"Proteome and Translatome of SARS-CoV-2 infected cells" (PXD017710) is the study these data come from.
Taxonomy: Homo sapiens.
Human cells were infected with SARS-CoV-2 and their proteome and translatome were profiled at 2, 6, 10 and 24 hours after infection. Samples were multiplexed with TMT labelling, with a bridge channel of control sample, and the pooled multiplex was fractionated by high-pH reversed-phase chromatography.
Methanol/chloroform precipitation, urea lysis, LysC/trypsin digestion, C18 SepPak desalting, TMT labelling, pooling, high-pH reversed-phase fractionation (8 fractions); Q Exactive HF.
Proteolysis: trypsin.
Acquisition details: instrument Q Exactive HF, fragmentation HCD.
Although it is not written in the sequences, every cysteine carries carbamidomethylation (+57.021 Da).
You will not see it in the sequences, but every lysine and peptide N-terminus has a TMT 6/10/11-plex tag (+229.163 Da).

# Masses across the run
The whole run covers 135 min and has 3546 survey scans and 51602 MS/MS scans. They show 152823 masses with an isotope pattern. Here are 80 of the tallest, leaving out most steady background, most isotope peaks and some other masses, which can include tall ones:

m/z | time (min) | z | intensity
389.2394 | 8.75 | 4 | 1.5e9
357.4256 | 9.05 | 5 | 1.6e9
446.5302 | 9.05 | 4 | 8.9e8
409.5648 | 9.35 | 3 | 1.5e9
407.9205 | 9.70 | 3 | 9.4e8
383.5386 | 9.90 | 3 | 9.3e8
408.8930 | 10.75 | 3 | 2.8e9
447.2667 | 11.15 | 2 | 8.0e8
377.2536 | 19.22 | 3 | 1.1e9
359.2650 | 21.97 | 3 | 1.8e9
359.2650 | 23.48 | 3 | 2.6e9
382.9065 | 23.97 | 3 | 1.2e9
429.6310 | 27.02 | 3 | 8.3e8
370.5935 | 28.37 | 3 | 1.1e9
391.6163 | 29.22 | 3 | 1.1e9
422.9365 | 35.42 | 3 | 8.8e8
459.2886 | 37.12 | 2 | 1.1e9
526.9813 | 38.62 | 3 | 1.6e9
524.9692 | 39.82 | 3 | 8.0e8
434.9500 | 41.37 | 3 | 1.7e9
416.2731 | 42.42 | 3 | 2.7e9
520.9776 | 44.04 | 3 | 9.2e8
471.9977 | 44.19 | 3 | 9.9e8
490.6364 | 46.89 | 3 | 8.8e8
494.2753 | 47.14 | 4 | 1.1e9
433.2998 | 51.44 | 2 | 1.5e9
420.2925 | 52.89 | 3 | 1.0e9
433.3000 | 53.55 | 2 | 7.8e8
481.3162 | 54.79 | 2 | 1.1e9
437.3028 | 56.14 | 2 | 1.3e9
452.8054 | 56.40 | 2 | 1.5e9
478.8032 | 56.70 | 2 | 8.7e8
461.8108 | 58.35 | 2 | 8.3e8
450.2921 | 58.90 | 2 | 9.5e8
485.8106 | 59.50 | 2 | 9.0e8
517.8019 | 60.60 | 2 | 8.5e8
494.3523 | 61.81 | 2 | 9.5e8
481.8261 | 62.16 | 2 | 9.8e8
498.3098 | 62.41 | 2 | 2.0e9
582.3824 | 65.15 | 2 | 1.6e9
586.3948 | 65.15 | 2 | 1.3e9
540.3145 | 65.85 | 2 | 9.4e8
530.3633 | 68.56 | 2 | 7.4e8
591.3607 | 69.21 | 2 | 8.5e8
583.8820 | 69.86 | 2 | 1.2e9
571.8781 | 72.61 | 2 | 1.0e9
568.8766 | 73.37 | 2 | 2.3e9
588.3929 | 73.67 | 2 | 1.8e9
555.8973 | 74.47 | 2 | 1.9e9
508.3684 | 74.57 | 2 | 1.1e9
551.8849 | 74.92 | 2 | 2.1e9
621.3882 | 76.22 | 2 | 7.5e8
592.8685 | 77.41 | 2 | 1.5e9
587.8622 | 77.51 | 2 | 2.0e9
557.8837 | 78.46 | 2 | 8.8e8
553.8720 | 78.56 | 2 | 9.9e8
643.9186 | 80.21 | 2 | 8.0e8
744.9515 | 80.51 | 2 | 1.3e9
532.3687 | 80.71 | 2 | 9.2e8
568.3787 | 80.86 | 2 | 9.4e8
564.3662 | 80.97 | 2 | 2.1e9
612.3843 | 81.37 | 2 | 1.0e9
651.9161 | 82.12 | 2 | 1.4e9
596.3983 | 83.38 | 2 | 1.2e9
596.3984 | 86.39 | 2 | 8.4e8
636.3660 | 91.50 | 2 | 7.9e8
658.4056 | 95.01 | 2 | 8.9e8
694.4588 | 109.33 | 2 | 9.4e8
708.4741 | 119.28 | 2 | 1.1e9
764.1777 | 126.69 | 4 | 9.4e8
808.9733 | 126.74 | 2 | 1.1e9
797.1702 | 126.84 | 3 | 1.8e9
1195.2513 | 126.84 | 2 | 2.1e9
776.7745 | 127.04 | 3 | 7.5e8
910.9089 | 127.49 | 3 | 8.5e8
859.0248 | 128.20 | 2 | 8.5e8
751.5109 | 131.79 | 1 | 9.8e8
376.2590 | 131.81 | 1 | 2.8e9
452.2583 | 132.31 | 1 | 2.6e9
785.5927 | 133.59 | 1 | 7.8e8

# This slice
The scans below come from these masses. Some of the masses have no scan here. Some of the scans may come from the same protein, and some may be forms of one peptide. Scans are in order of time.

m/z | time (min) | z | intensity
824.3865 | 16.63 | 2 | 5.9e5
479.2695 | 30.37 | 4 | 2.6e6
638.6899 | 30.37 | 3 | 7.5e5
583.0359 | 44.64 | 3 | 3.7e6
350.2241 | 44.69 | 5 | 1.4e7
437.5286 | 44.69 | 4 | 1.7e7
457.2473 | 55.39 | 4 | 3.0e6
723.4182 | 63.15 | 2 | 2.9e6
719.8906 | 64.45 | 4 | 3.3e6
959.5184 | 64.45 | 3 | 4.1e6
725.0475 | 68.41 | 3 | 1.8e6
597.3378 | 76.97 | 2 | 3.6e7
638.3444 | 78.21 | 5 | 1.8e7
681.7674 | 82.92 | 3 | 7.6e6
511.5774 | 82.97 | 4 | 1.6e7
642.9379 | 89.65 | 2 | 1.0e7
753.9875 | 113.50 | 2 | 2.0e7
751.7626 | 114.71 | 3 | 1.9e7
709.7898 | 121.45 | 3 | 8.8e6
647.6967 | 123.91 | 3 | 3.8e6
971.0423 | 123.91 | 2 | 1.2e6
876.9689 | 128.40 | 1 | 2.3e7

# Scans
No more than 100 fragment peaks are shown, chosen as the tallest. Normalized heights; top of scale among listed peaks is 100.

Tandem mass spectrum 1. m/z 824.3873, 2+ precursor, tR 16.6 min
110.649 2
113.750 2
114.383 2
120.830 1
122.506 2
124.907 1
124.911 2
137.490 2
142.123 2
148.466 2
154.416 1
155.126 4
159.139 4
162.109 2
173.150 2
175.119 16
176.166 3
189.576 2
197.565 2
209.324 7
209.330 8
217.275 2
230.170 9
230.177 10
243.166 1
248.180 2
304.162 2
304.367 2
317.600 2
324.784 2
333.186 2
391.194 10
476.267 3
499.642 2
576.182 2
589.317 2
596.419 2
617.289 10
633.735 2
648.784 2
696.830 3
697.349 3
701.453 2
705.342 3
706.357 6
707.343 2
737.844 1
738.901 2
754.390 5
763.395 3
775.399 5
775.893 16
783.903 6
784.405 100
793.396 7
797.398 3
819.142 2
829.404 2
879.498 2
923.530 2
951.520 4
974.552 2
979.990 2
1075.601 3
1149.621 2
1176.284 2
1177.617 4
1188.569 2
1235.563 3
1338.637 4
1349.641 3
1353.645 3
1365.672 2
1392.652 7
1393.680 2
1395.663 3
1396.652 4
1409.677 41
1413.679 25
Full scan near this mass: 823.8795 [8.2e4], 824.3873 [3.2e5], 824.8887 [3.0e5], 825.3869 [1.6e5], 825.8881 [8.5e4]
Peptide call: unidentified

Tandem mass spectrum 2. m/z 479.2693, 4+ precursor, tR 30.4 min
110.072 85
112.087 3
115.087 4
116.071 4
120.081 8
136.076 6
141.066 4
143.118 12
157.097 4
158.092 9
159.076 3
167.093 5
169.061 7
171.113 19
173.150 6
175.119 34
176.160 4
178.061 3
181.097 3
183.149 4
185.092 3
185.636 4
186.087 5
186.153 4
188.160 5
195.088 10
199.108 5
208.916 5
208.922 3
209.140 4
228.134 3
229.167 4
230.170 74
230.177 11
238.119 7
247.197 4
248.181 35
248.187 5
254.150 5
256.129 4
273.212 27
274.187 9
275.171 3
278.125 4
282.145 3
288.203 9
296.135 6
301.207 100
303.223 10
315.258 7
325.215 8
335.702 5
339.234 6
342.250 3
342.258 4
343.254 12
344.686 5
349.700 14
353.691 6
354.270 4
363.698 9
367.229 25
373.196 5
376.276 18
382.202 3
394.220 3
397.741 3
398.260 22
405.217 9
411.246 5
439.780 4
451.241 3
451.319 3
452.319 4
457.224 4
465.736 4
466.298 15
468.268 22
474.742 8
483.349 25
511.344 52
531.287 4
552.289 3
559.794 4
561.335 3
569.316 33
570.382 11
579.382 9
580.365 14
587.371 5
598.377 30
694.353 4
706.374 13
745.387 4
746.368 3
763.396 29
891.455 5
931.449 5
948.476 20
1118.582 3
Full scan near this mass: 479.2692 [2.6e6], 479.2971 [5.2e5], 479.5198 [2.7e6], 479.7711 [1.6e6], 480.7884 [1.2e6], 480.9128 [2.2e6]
Peptide call: APLSPTGLGQGHTGHVR (confident)
Protein: Rho guanine nucleotide exchange factor 17 (ARHGEF17, Q96PE2)
Fragment matches:
  110.072 Imm-H
  112.087 Imm-R-NH3
  141.066 internal-TG-H2O
  143.118 internal-GL-CO
  157.097 internal-SP-CO
  158.092 y1-NH3
  159.076 internal-TG
  167.093 internal-GH-CO
  171.113 internal-GL
  175.119 y1
  181.097 internal-PT-H2O
  185.092 internal-SP
  186.087 internal-GQ
  195.088 internal-GH
  199.108 internal-PT
  228.134 internal-GLG
  230.170 cleaved tag
  238.119 internal-PTG-H2O
  256.129 internal-PTG
  273.212 a1
  274.187 y2
  278.125 internal-GHT-H2O
  296.135 internal-GHT
  301.207 b1
  344.686 y6-H2O++
  353.691 y6++
  373.196 y7-H2O++
  382.202 y7++
  394.220 y3-NH3
  398.260 b2
  411.246 y3
  451.241 y4-NH3
  465.736 y9-H2O++
  468.268 y4
  474.742 y9++
  483.349 a3
  511.344 b3
  531.287 y10++
  552.289 y5-NH3
  559.794 y11++
  569.316 y5
  570.382 a4
  580.365 b4-H2O
  598.377 b4
  706.374 y6
  745.387 y7-H2O
  746.368 y7-NH3
  763.396 y7
  891.455 y8
  931.449 y9-NH3
  948.476 y9
  1118.582 y11

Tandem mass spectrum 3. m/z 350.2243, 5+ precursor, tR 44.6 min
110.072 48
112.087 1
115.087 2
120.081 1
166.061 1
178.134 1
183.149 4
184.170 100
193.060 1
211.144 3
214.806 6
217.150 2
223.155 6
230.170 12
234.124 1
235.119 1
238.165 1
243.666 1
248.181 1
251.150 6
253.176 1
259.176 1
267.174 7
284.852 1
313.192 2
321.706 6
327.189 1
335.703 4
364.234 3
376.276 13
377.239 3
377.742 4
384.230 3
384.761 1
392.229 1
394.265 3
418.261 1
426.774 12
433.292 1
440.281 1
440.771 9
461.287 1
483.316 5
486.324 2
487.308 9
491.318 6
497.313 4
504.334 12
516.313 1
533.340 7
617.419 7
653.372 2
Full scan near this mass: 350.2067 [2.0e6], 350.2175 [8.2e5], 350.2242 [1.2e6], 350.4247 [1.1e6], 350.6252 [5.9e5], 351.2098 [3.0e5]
Peptide call: FRHPLLHIQK (confident)
Protein: Endoplasmic reticulum resident protein 44 (ERP44, Q9BS26)
Fragment matches:
  110.072 Imm-H
  112.087 Imm-R-NH3
  120.081 Imm-F
  183.149 internal-PL-CO
  211.144 internal-PL
  223.155 internal-LH-CO
  230.170 cleaved tag
  235.119 internal-HP
  251.150 internal-LH
  267.174 b2++
  327.189 b3-NH3++
  335.703 b3++
  364.234 internal-LLH
  376.276 y1
  377.239 b1
  377.742 y4++
  384.230 b4++
  440.771 b5++
  461.287 internal-HPLL
  486.324 y2-H2O
  487.308 y2-NH3
  497.313 b6++
  504.334 y2
  516.313 b2-NH3
  533.340 b2
  617.419 y3
  653.372 b3-NH3

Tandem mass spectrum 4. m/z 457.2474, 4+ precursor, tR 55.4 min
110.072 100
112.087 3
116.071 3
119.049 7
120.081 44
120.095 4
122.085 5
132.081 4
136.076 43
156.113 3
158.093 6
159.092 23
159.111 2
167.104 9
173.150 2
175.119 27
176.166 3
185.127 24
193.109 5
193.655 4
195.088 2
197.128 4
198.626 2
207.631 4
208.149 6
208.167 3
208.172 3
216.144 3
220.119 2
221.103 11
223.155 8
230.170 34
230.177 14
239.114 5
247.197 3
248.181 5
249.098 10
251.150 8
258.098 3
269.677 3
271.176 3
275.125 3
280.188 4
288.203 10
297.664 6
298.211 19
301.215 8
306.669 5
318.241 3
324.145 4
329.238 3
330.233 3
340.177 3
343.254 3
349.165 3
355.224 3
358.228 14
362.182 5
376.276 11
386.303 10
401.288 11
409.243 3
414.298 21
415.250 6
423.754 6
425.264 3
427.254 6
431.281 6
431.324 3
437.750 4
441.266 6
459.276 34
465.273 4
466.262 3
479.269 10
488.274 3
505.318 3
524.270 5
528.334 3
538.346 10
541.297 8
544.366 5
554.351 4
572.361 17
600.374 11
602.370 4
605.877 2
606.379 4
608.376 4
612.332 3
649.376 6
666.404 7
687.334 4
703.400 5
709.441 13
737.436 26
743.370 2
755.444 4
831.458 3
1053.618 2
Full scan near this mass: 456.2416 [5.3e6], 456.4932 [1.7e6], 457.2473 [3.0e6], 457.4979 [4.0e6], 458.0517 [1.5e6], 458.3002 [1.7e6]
Peptide call: no peptide assigned

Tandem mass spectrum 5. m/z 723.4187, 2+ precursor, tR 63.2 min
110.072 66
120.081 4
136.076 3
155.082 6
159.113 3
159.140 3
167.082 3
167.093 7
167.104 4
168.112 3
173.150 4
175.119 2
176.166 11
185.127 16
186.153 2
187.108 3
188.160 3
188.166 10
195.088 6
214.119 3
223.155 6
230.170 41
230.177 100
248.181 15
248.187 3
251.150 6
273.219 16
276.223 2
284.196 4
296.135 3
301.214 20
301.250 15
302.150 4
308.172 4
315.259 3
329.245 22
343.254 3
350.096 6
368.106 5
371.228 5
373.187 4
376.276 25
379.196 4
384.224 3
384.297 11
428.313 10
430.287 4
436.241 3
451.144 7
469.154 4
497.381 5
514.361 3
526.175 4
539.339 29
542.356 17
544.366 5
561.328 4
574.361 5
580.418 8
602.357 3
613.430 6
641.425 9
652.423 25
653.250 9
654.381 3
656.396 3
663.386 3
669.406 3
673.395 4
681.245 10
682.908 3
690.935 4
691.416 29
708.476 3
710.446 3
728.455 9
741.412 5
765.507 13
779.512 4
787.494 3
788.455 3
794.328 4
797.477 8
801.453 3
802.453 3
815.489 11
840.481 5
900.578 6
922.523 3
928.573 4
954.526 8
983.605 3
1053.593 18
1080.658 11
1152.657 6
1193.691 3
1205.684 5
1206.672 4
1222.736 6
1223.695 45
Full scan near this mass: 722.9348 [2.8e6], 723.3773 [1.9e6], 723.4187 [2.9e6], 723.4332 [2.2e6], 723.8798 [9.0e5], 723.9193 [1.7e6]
Peptide call: none found

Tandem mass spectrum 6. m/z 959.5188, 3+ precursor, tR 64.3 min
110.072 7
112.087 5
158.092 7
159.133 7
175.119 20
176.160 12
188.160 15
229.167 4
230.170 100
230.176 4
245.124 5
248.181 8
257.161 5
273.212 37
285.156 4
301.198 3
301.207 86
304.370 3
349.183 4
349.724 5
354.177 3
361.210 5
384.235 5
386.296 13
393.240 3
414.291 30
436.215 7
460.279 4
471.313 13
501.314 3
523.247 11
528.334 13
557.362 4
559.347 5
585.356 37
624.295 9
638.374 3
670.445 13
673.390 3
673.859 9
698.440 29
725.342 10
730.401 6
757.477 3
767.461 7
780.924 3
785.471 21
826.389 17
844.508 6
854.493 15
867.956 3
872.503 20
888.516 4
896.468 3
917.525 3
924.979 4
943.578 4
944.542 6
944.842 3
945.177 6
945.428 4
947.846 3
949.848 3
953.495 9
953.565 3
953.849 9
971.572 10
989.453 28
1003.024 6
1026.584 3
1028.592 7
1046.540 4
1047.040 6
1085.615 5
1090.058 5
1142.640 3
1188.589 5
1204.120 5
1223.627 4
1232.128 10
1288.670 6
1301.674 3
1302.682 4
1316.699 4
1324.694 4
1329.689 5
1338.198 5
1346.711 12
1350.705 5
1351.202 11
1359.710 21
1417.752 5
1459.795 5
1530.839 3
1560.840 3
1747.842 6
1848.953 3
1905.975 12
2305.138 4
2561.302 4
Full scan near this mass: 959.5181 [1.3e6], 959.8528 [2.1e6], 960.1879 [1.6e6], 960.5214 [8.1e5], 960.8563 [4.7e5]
Peptide call: AIGGGLSSVGGGSSTIKYTTTSSSSR (confident)
Protein: Keratin, type II cytoskeletal 6A (KRT6A, P02538) (or a close relative), a common contaminant
Fragment matches:
  112.087 Imm-R-NH3
  158.092 y1-NH3
  175.119 y1
  230.170 cleaved tag
  245.124 y2-NH3
  273.212 a1
  285.156 internal-IGGG
  301.207 b1
  349.183 y3
  386.296 a2
  414.291 b2
  436.215 y4
  471.313 b3
  523.247 y5
  528.334 b4
  557.362 a5
  585.356 b5
  624.295 y6
  670.445 a6
  673.859 y10++
  698.440 b6
  725.342 y7
  730.401 y11++
  757.477 a7
  767.461 b7-H2O
  780.924 y12++
  785.471 b7
  826.389 y8
  844.508 a8
  854.493 b8-H2O
  867.956 y14++
  872.503 b8
  896.468 y15++
  924.979 y16++
  943.578 a9
  944.542 b17++
  953.495 y17++
  953.565 b9-H2O
  953.849 p-NH3+++
  971.572 b9
  989.453 y9
  1003.024 y18++
  1028.592 b10
  1046.540 y19++
  1047.040 y19++ iso1
  1085.615 b11
  1090.058 y20++
  1142.640 b12
  1223.627 y24-NH3++
  1232.128 y24++
  1288.670 y25++
  1316.699 b14
  1329.689 y10-NH3
  1346.711 y10
  1417.752 b15
  1459.795 y11
  1530.839 b16
  1560.840 y12
  1848.953 y16
  1905.975 y17

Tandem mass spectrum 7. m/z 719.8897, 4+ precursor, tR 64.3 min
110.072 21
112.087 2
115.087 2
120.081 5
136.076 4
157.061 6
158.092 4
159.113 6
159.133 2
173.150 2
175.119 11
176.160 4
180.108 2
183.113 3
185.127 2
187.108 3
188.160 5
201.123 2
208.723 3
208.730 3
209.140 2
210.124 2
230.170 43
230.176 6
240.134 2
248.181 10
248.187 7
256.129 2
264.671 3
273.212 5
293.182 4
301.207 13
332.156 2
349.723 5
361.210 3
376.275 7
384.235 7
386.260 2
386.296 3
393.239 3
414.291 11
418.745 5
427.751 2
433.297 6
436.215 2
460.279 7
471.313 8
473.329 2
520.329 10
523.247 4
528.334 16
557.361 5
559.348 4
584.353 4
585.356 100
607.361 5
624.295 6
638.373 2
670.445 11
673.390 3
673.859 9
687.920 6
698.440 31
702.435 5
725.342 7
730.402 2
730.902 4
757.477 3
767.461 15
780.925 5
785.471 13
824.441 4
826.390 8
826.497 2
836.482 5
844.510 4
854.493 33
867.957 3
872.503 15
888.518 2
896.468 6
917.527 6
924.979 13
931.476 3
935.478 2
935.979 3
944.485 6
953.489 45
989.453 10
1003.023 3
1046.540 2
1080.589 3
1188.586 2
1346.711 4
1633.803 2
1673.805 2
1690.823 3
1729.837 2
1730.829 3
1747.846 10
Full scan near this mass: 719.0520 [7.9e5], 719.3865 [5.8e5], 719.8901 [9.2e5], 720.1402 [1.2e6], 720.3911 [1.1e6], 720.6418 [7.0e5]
Same neutral mass as scan 6, in a different charge state and at about the same time. Recurring here: scan 6's y11++, y12++, y14++, y15++, y16++, y17++, y18++ and y19++.
Peptide call: AIGGGLSSVGGGSSTIKYTTTSSSSR (confident)
Protein: Keratin, type II cytoskeletal 6A (KRT6A, P02538) (or a close relative), a common contaminant
Fragment matches:
  112.087 Imm-R-NH3
  136.076 Imm-Y
  158.092 y1-NH3
  159.113 internal-SV-CO
  175.119 y1
  183.113 internal-LS-H2O
  187.108 internal-SV
  201.123 internal-LS
  230.170 cleaved tag
  273.212 a1
  301.207 b1
  332.156 y3-NH3
  386.296 a2
  414.291 b2
  436.215 y4
  471.313 b3
  523.247 y5
  528.334 b4
  557.361 a5
  585.356 b5
  624.295 y6
  670.445 a6
  673.859 y10++
  698.440 b6
  725.342 y7
  730.402 y11++
  730.902 y11++ iso1
  757.477 a7
  767.461 b7-H2O
  780.925 y12++
  785.471 b7
  824.441 y13++
  826.390 y8
  844.510 a8
  854.493 b8-H2O
  867.957 y14++
  872.503 b8
  896.468 y15++
  924.979 y16++
  944.485 y17-H2O++
  953.489 y17++
  989.453 y9
  1003.023 y18++
  1046.540 y19++
  1346.711 y10

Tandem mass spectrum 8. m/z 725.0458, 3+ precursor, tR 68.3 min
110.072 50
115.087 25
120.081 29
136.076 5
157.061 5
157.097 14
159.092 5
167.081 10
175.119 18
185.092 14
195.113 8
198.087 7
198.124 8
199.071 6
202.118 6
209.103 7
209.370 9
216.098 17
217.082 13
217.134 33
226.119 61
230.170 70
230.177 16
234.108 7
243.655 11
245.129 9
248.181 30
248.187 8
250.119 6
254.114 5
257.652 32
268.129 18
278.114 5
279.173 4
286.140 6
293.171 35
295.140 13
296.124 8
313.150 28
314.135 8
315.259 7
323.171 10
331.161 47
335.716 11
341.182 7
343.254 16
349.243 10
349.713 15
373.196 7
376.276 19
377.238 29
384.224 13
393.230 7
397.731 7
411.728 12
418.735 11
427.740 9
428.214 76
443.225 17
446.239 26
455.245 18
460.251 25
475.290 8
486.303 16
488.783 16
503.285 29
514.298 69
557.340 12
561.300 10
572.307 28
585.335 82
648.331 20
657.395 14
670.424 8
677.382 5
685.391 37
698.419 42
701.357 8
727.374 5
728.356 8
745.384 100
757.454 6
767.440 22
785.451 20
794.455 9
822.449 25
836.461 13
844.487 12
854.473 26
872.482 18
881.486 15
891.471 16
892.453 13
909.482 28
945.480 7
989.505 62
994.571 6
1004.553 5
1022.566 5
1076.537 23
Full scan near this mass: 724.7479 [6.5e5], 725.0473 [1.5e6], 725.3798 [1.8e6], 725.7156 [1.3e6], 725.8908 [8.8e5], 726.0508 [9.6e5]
Peptide call: FHALSSPQSPFPSTPTSR (confident)
Protein: Signal-induced proliferation-associated 1-like protein 1 (SIPA1L1, O43166)
Fragment matches:
  110.072 Imm-H
  120.081 Imm-F
  157.097 internal-SP-CO
  167.081 internal-SP-H2O
  175.119 y1
  185.092 internal-SP
  198.087 internal-QS-H2O
  198.124 internal-PQ-CO
  209.103 internal-HA
  216.098 internal-QS
  217.134 internal-PF-CO
  226.119 internal-PQ
  230.170 cleaved tag
  245.129 internal-PF
  257.652 b2++
  268.129 internal-PST-H2O
  286.140 internal-PST
  293.171 b3++
  295.140 internal-SPQ-H2O
  313.150 internal-SPQ
  349.243 a1
  349.713 b4++
  373.196 y7++
  377.238 b1
  384.224 b5-H2O++
  393.230 b5++
  427.740 b6-H2O++
  443.225 y4-NH3
  460.251 y4
  486.303 a2
  514.298 b2
  557.340 a3
  561.300 y5
  585.335 b3
  648.331 y6
  670.424 a4
  698.419 b4
  727.374 y7-H2O
  728.356 y7-NH3
  745.384 y7
  757.454 a5
  767.440 b5-H2O
  785.451 b5
  844.487 a6
  854.473 b6-H2O
  872.482 b6
  892.453 y8
  989.505 y9
  1076.537 y10

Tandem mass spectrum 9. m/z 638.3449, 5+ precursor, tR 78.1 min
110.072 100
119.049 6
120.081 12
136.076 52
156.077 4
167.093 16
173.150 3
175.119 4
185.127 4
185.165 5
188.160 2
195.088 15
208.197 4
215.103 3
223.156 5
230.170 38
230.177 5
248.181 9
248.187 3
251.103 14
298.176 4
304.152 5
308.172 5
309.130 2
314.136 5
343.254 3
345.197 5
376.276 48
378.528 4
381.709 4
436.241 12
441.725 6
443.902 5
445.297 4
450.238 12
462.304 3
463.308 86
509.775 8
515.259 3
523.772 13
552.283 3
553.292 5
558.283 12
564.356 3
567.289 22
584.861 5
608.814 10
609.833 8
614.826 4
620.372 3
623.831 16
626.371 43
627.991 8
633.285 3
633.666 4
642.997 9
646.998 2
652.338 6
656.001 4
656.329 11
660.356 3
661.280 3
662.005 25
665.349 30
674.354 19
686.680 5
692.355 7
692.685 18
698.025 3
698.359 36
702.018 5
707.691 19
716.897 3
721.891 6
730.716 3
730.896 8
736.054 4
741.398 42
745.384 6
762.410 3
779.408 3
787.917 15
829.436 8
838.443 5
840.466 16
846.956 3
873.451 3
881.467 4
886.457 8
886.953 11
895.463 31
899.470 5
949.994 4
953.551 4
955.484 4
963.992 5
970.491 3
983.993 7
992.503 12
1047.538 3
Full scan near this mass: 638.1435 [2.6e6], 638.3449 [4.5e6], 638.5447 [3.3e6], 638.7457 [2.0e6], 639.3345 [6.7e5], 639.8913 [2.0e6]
Peptide call: DRFNHFSLTLNTNHGHILVDYSK at M+1 (confident)
Protein: Glucose-6-phosphate isomerase (GPI, P06744)
Fragment matches:
  110.072 Imm-H
  120.081 Imm-F
  136.076 Imm-Y
  167.093 internal-HG-CO
  195.088 internal-HG
  215.103 internal-VD
  230.170 cleaved tag
  251.103 internal-YS
  308.172 internal-GHI
  309.130 internal-NHG
  345.197 b1
  376.276 y1
  378.528 b7+++
  381.709 b4++
  441.725 b5-NH3++
  445.297 y2-H2O
  450.238 b5++
  463.308 y2
  515.259 b6-NH3++
  523.772 b6++
  558.283 b7-H2O++
  567.289 b7++
  614.826 b8-H2O++
  620.372 a3
  623.831 b8++
  626.371 y3
  642.997 b14+++
  662.005 b15+++
  665.349 b9-H2O++
  674.354 b9++
  707.691 b16+++
  721.891 b10-H2O++
  730.896 b10++
  741.398 y4
  745.384 b17+++
  762.410 b4
  779.408 b11-NH3++
  787.917 b11++
  829.436 b12-H2O++
  838.443 b12++
  840.466 y5
  886.457 b13-H2O++
  886.953 b13-NH3++
  895.463 b13++
  899.470 b5
  953.551 y6
  955.484 b14-NH3++
  963.992 b14++
  983.993 b15-NH3++
  992.503 b15++

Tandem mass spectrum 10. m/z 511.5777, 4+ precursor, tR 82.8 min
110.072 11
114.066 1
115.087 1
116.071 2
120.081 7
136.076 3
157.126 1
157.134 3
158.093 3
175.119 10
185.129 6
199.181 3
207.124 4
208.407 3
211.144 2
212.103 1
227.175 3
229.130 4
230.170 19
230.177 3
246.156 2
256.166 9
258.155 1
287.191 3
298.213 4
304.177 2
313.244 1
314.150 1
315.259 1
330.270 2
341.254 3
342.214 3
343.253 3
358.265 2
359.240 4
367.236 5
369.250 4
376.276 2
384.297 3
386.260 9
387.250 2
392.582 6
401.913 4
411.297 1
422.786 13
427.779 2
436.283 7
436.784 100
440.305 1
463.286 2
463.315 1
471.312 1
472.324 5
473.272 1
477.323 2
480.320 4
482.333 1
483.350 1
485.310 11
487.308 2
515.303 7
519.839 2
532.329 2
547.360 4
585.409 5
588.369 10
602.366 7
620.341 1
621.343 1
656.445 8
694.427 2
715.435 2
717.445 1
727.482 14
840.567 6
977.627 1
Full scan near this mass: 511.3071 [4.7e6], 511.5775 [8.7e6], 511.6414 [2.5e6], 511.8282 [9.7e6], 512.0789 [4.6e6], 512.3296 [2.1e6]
Peptide call: GVEKPPHLAALILAR (confident)
Protein: N-acylneuraminate cytidylyltransferase (CMAS, Q8NFW8)
Fragment matches:
  110.072 Imm-H
  157.134 internal-LA-CO
  158.093 y1-NH3
  175.119 y1
  185.129 internal-LA
  199.181 internal-LI-CO
  227.175 internal-LI
  229.130 y2-NH3
  230.170 cleaved tag
  246.156 y2
  256.166 internal-LAA
  287.191 b1
  298.213 internal-ALI
  342.214 y3-NH3
  358.265 a2
  359.240 y3
  369.250 internal-LAAL
  386.260 b2
  401.913 b7+++
  411.297 internal-ALIL
  427.779 b4-H2O++
  436.784 b4++
  463.286 b9+++
  472.324 y4
  485.310 b5++
  487.308 a3
  515.303 b3
  585.409 y5
  602.366 b7++
  656.445 y6
  694.427 b9++
  727.482 y7
  840.567 y8
  977.627 y9

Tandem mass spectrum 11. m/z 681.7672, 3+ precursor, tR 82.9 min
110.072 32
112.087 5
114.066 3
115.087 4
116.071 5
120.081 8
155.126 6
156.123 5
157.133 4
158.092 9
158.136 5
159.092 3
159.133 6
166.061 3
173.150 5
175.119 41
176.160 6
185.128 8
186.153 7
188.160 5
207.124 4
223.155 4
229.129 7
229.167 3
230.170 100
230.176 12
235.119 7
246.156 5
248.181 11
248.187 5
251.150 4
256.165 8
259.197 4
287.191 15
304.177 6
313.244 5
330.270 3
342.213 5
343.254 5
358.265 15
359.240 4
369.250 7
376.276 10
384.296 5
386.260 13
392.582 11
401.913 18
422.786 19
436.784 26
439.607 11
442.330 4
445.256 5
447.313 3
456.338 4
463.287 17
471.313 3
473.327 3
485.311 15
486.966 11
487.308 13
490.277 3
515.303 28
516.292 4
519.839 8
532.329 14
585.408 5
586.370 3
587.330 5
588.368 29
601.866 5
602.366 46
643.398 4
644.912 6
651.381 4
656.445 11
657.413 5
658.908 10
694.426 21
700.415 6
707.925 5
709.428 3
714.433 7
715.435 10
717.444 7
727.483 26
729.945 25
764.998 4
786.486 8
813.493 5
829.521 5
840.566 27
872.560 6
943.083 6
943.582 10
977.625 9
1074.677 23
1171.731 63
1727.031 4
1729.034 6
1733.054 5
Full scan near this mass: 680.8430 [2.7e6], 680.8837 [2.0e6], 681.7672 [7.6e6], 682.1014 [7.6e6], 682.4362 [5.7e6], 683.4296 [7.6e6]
The same neutral mass as scan 10, in a different charge state and at about the same time. Shared peaks include scan 10's y1, y2, y3, y5, y6, y7, y8 and y9.
Peptide call: GVEKPPHLAALILAR (confident)
Protein: N-acylneuraminate cytidylyltransferase (CMAS, Q8NFW8)
Fragment matches:
  110.072 Imm-H
  112.087 Imm-R-NH3
  157.133 internal-LA-CO
  158.092 y1-NH3
  175.119 y1
  185.128 internal-LA
  207.124 internal-PH-CO
  223.155 internal-HL-CO
  229.129 y2-NH3
  230.170 cleaved tag
  235.119 internal-PH
  246.156 y2
  251.150 internal-HL
  256.165 internal-LAA
  259.197 a1
  287.191 b1
  342.213 y3-NH3
  358.265 a2
  359.240 y3
  369.250 internal-LAAL
  386.260 b2
  436.784 b4++
  445.256 internal-PPHL
  485.311 b5++
  487.308 a3
  490.277 internal-PHLAA
  515.303 b3
  516.292 internal-PPHLA
  585.408 y5
  586.370 y11++
  587.330 internal-PPHLAA
  602.366 b7++
  656.445 y6
  658.908 b8++
  694.426 b9++
  727.483 y7
  729.945 b10++
  764.998 y12++
  786.486 b11++
  829.521 y13++
  840.566 y8
  872.560 b4
  977.625 y9
  1074.677 y10
  1171.731 y11

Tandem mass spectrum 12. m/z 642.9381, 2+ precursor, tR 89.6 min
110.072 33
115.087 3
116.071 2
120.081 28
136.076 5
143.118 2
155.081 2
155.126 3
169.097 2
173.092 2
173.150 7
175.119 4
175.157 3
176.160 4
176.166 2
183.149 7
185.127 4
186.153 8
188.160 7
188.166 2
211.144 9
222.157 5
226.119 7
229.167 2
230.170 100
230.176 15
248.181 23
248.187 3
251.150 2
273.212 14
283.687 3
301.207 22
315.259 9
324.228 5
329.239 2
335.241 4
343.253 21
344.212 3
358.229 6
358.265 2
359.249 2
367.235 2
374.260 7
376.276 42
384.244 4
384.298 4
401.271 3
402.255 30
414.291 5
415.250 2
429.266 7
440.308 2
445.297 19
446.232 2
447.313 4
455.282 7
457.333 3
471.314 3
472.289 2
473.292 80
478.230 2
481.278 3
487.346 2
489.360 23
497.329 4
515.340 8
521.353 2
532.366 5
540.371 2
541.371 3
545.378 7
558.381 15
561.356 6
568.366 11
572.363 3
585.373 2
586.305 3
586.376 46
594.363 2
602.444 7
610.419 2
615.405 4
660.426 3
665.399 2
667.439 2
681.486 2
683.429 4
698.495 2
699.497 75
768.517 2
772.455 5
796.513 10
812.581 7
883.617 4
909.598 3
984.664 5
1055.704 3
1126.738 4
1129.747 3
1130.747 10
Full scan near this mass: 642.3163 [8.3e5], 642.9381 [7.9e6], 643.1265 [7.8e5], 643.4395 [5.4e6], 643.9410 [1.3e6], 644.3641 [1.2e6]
Peptide call: ATALPLLK (confident)
Protein: RNA 3'-terminal phosphate cyclase-like protein (RCL1, Q9Y2P8)
Fragment matches:
  155.081 internal-TA-H2O
  173.092 internal-TA
  183.149 internal-LP-CO
  185.127 internal-AL
  211.144 internal-LP
  230.170 cleaved tag
  273.212 a1
  301.207 b1
  324.228 internal-LPL
  358.265 y1-H2O
  359.249 y1-NH3
  374.260 a2
  376.276 y1
  384.244 b2-H2O
  402.255 b2
  445.297 a3
  455.282 b3-H2O
  473.292 b3
  489.360 y2
  558.381 a4
  568.366 b4-H2O
  586.376 b4
  602.444 y3
  681.486 y4-H2O
  683.429 b5
  699.497 y4
  768.517 a6
  796.513 b6
  812.581 y5
  883.617 y6
  909.598 b7
  984.664 y7

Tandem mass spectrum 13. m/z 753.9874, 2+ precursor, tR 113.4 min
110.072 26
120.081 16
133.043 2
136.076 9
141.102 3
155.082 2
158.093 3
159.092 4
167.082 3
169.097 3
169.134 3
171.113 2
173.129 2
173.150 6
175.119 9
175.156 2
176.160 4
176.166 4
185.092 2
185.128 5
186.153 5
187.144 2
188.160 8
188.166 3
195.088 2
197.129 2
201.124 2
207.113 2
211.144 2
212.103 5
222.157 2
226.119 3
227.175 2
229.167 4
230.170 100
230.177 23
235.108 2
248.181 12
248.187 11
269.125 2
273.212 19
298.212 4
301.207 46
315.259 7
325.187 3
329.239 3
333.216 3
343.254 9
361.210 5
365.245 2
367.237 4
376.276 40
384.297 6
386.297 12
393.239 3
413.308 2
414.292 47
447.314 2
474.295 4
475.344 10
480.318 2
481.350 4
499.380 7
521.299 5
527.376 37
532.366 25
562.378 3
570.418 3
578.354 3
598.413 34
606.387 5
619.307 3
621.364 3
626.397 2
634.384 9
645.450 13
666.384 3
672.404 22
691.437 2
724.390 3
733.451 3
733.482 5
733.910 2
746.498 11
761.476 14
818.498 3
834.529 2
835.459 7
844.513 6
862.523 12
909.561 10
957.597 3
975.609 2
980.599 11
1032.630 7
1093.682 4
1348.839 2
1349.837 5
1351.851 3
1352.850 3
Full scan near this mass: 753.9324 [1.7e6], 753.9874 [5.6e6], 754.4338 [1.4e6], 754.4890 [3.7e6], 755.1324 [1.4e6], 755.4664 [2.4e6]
Peptide call: unknown

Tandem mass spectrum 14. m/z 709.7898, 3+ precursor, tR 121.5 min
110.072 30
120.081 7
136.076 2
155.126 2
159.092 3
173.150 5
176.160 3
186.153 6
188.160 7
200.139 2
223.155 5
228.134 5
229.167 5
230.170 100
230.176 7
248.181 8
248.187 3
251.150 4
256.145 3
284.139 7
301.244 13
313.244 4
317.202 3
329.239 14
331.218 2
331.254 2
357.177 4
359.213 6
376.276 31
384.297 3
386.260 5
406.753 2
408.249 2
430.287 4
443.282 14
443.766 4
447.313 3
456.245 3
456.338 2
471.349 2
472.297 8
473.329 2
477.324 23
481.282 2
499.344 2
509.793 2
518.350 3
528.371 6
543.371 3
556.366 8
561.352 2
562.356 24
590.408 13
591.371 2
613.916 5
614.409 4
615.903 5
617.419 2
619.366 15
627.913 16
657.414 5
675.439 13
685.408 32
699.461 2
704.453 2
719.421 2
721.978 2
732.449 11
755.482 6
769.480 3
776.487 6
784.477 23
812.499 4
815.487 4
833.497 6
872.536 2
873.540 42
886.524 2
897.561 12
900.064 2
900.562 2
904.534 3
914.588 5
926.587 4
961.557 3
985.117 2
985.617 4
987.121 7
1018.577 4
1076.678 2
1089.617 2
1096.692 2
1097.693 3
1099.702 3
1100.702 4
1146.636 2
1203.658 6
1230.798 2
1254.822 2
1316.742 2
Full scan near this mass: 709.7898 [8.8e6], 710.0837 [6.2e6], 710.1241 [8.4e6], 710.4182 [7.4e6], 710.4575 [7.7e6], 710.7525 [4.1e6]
Peptide call: VNLEVIKPWITK (confident)
Protein: Serine/arginine repetitive matrix protein 1 (SRRM1, Q8IYB3)
Fragment matches:
  159.092 Imm-W
  230.170 cleaved tag
  301.244 a1
  329.239 b1
  357.177 internal-NLE
  376.276 y1
  443.282 b2
  456.245 internal-NLEV
  477.324 y2
  528.371 a3
  556.366 b3
  590.408 y3
  615.903 y6++
  627.913 b7++
  657.414 a4
  685.408 b4
  699.461 internal-EVIK
  721.978 y8++
  769.480 b9++
  776.487 y4
  784.477 b5
  873.540 y5
  897.561 b6
  900.064 y11++
  900.562 y11++ iso1
  1230.798 y6
  1254.822 b7
Probably co-isolated: ELFLTAGGAGGLHLWK (3+, m/z 710.08): b2 472.297, y2 562.356, b3 619.366, y3 675.439, b4 732.449, y4 812.499, b5 833.497, b6 904.534, b7 961.557, b8 1018.577, b9 1089.617, b10 1146.636, b11 1203.658, b12 1316.742

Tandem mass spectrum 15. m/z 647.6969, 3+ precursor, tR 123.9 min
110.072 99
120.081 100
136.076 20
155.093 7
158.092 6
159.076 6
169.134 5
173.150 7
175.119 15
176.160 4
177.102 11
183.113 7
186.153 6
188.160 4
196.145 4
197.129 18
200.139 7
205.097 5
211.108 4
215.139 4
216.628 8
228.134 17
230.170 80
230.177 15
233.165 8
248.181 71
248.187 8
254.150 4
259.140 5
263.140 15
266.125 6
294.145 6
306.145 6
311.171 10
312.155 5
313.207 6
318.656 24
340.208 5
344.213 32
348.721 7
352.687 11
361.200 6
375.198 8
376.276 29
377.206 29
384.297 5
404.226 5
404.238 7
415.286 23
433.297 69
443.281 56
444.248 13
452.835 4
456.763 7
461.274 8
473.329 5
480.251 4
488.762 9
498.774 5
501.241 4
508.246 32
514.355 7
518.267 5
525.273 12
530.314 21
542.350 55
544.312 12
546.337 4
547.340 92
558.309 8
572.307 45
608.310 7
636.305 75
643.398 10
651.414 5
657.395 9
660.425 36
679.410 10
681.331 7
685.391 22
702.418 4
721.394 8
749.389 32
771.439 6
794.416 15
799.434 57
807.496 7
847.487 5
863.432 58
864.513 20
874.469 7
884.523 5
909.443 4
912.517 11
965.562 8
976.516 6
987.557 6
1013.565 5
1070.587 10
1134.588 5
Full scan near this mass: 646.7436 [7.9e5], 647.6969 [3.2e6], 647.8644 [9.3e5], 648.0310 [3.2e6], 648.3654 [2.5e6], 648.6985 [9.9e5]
Peptide call: M[Oxidation]MQINLTGFLNGK (confident)
Protein: Serine/arginine repetitive matrix protein 1 (SRRM1, Q8IYB3)
Fragment matches:
  120.081 Imm-F
  230.170 cleaved tag
  306.145 internal-TGF
  376.276 y1
  377.206 b1
  415.286 y2-H2O
  433.297 y2
  444.248 b2-CH4SO
  480.251 a2
  508.246 b2
  530.314 y3-NH3
  547.340 y3
  572.307 b3-CH4SO
  608.310 a3
  636.305 b3
  643.398 y4-NH3
  660.425 y4
  685.391 b4-CH4SO
  721.394 a4
  749.389 b4
  799.434 b5-CH4SO
  807.496 y5
  847.487 y6-NH3
  863.432 b5
  864.513 y6
  912.517 b6-CH4SO
  965.562 y7
  976.516 b6
  1013.565 b7-CH4SO
  1070.587 b8-CH4SO
  1134.588 b8

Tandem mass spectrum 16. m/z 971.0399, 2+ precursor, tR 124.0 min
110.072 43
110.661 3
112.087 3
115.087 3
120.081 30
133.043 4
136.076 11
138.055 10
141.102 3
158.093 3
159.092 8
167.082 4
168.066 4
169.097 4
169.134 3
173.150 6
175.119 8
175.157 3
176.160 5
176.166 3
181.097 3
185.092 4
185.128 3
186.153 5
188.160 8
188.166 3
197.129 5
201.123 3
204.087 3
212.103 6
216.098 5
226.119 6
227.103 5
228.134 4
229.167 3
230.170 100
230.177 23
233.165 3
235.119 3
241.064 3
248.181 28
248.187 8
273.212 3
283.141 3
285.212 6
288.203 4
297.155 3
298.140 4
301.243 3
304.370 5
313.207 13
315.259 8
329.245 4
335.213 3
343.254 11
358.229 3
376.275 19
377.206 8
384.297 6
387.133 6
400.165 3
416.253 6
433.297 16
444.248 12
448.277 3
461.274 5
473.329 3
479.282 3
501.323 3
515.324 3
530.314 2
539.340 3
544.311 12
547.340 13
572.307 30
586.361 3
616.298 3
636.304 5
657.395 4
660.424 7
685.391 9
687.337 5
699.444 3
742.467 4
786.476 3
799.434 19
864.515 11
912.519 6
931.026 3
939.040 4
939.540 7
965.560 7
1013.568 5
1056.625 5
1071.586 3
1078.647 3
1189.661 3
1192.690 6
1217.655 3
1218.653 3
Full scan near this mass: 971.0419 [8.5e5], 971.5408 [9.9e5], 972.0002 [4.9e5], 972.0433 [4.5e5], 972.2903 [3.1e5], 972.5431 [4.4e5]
Same neutral mass as scan 15, at another charge and at about the same time. Shared peaks include scan 15's b1, b3, y1, y2, y3, y4, y6 and y7.
Peptide call: M[Oxidation]MQINLTGFLNGK (confident)
Protein: Serine/arginine repetitive matrix protein 1 (SRRM1, Q8IYB3)
Fragment matches:
  120.081 Imm-F
  230.170 cleaved tag
  376.275 y1
  377.206 b1
  433.297 y2
  444.248 b2-CH4SO
  530.314 y3-NH3
  547.340 y3
  572.307 b3-CH4SO
  636.304 b3
  660.424 y4
  685.391 b4-CH4SO
  799.434 b5-CH4SO
  864.515 y6
  912.519 b6-CH4SO
  939.040 p-CH4SO++
  939.540 p-CH4SO++ iso1
  965.560 y7
  1013.568 b7-CH4SO
  1078.647 y8
  1192.690 y9
  1217.655 b9-CH4SO
  1218.653 b9-CH4SO iso1

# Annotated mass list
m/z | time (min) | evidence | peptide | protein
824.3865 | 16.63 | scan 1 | unknown | -
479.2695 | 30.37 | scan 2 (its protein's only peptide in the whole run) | APLSPTGLGQGHTGHVR | ARHGEF17 (rests on one peptide)
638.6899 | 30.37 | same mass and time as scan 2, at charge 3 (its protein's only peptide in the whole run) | APLSPTGLGQGHTGHVR | ARHGEF17 (rests on one peptide)
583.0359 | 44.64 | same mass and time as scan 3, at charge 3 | FRHPLLHIQK | ERP44
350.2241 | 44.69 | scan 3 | FRHPLLHIQK | ERP44
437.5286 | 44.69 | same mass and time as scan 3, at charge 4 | FRHPLLHIQK | ERP44
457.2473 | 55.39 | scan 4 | unknown | -
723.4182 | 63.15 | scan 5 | unknown | -
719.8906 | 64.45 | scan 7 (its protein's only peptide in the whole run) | AIGGGLSSVGGGSSTIKYTTTSSSSR | KRT6A (or a close relative), a contaminant (rests on one peptide)
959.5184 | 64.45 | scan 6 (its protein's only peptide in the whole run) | AIGGGLSSVGGGSSTIKYTTTSSSSR | KRT6A (or a close relative), a contaminant (rests on one peptide)
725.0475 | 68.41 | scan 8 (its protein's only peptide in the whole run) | FHALSSPQSPFPSTPTSR | SIPA1L1 (rests on one peptide)
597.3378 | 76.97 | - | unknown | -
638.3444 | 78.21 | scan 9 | DRFNHFSLTLNTNHGHILVDYSK at M+1 | GPI
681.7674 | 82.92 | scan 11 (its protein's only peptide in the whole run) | GVEKPPHLAALILAR | CMAS (rests on one peptide)
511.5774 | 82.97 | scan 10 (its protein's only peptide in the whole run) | GVEKPPHLAALILAR | CMAS (rests on one peptide)
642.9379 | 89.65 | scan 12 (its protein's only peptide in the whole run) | ATALPLLK | RCL1 (rests on one peptide)
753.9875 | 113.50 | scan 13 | unknown | -
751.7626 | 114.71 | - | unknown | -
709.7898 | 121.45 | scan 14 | VNLEVIKPWITK | SRRM1
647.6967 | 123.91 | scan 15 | M[Oxidation]MQINLTGFLNGK | SRRM1
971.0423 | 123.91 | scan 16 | M[Oxidation]MQINLTGFLNGK | SRRM1
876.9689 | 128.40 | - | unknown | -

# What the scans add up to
- Scans 14, 15 and 16: 2 peptides of Serine/arginine repetitive matrix protein 1 (SRRM1, Q8IYB3). These scans cover residues 43-54 and 84-96 of its 904 residues.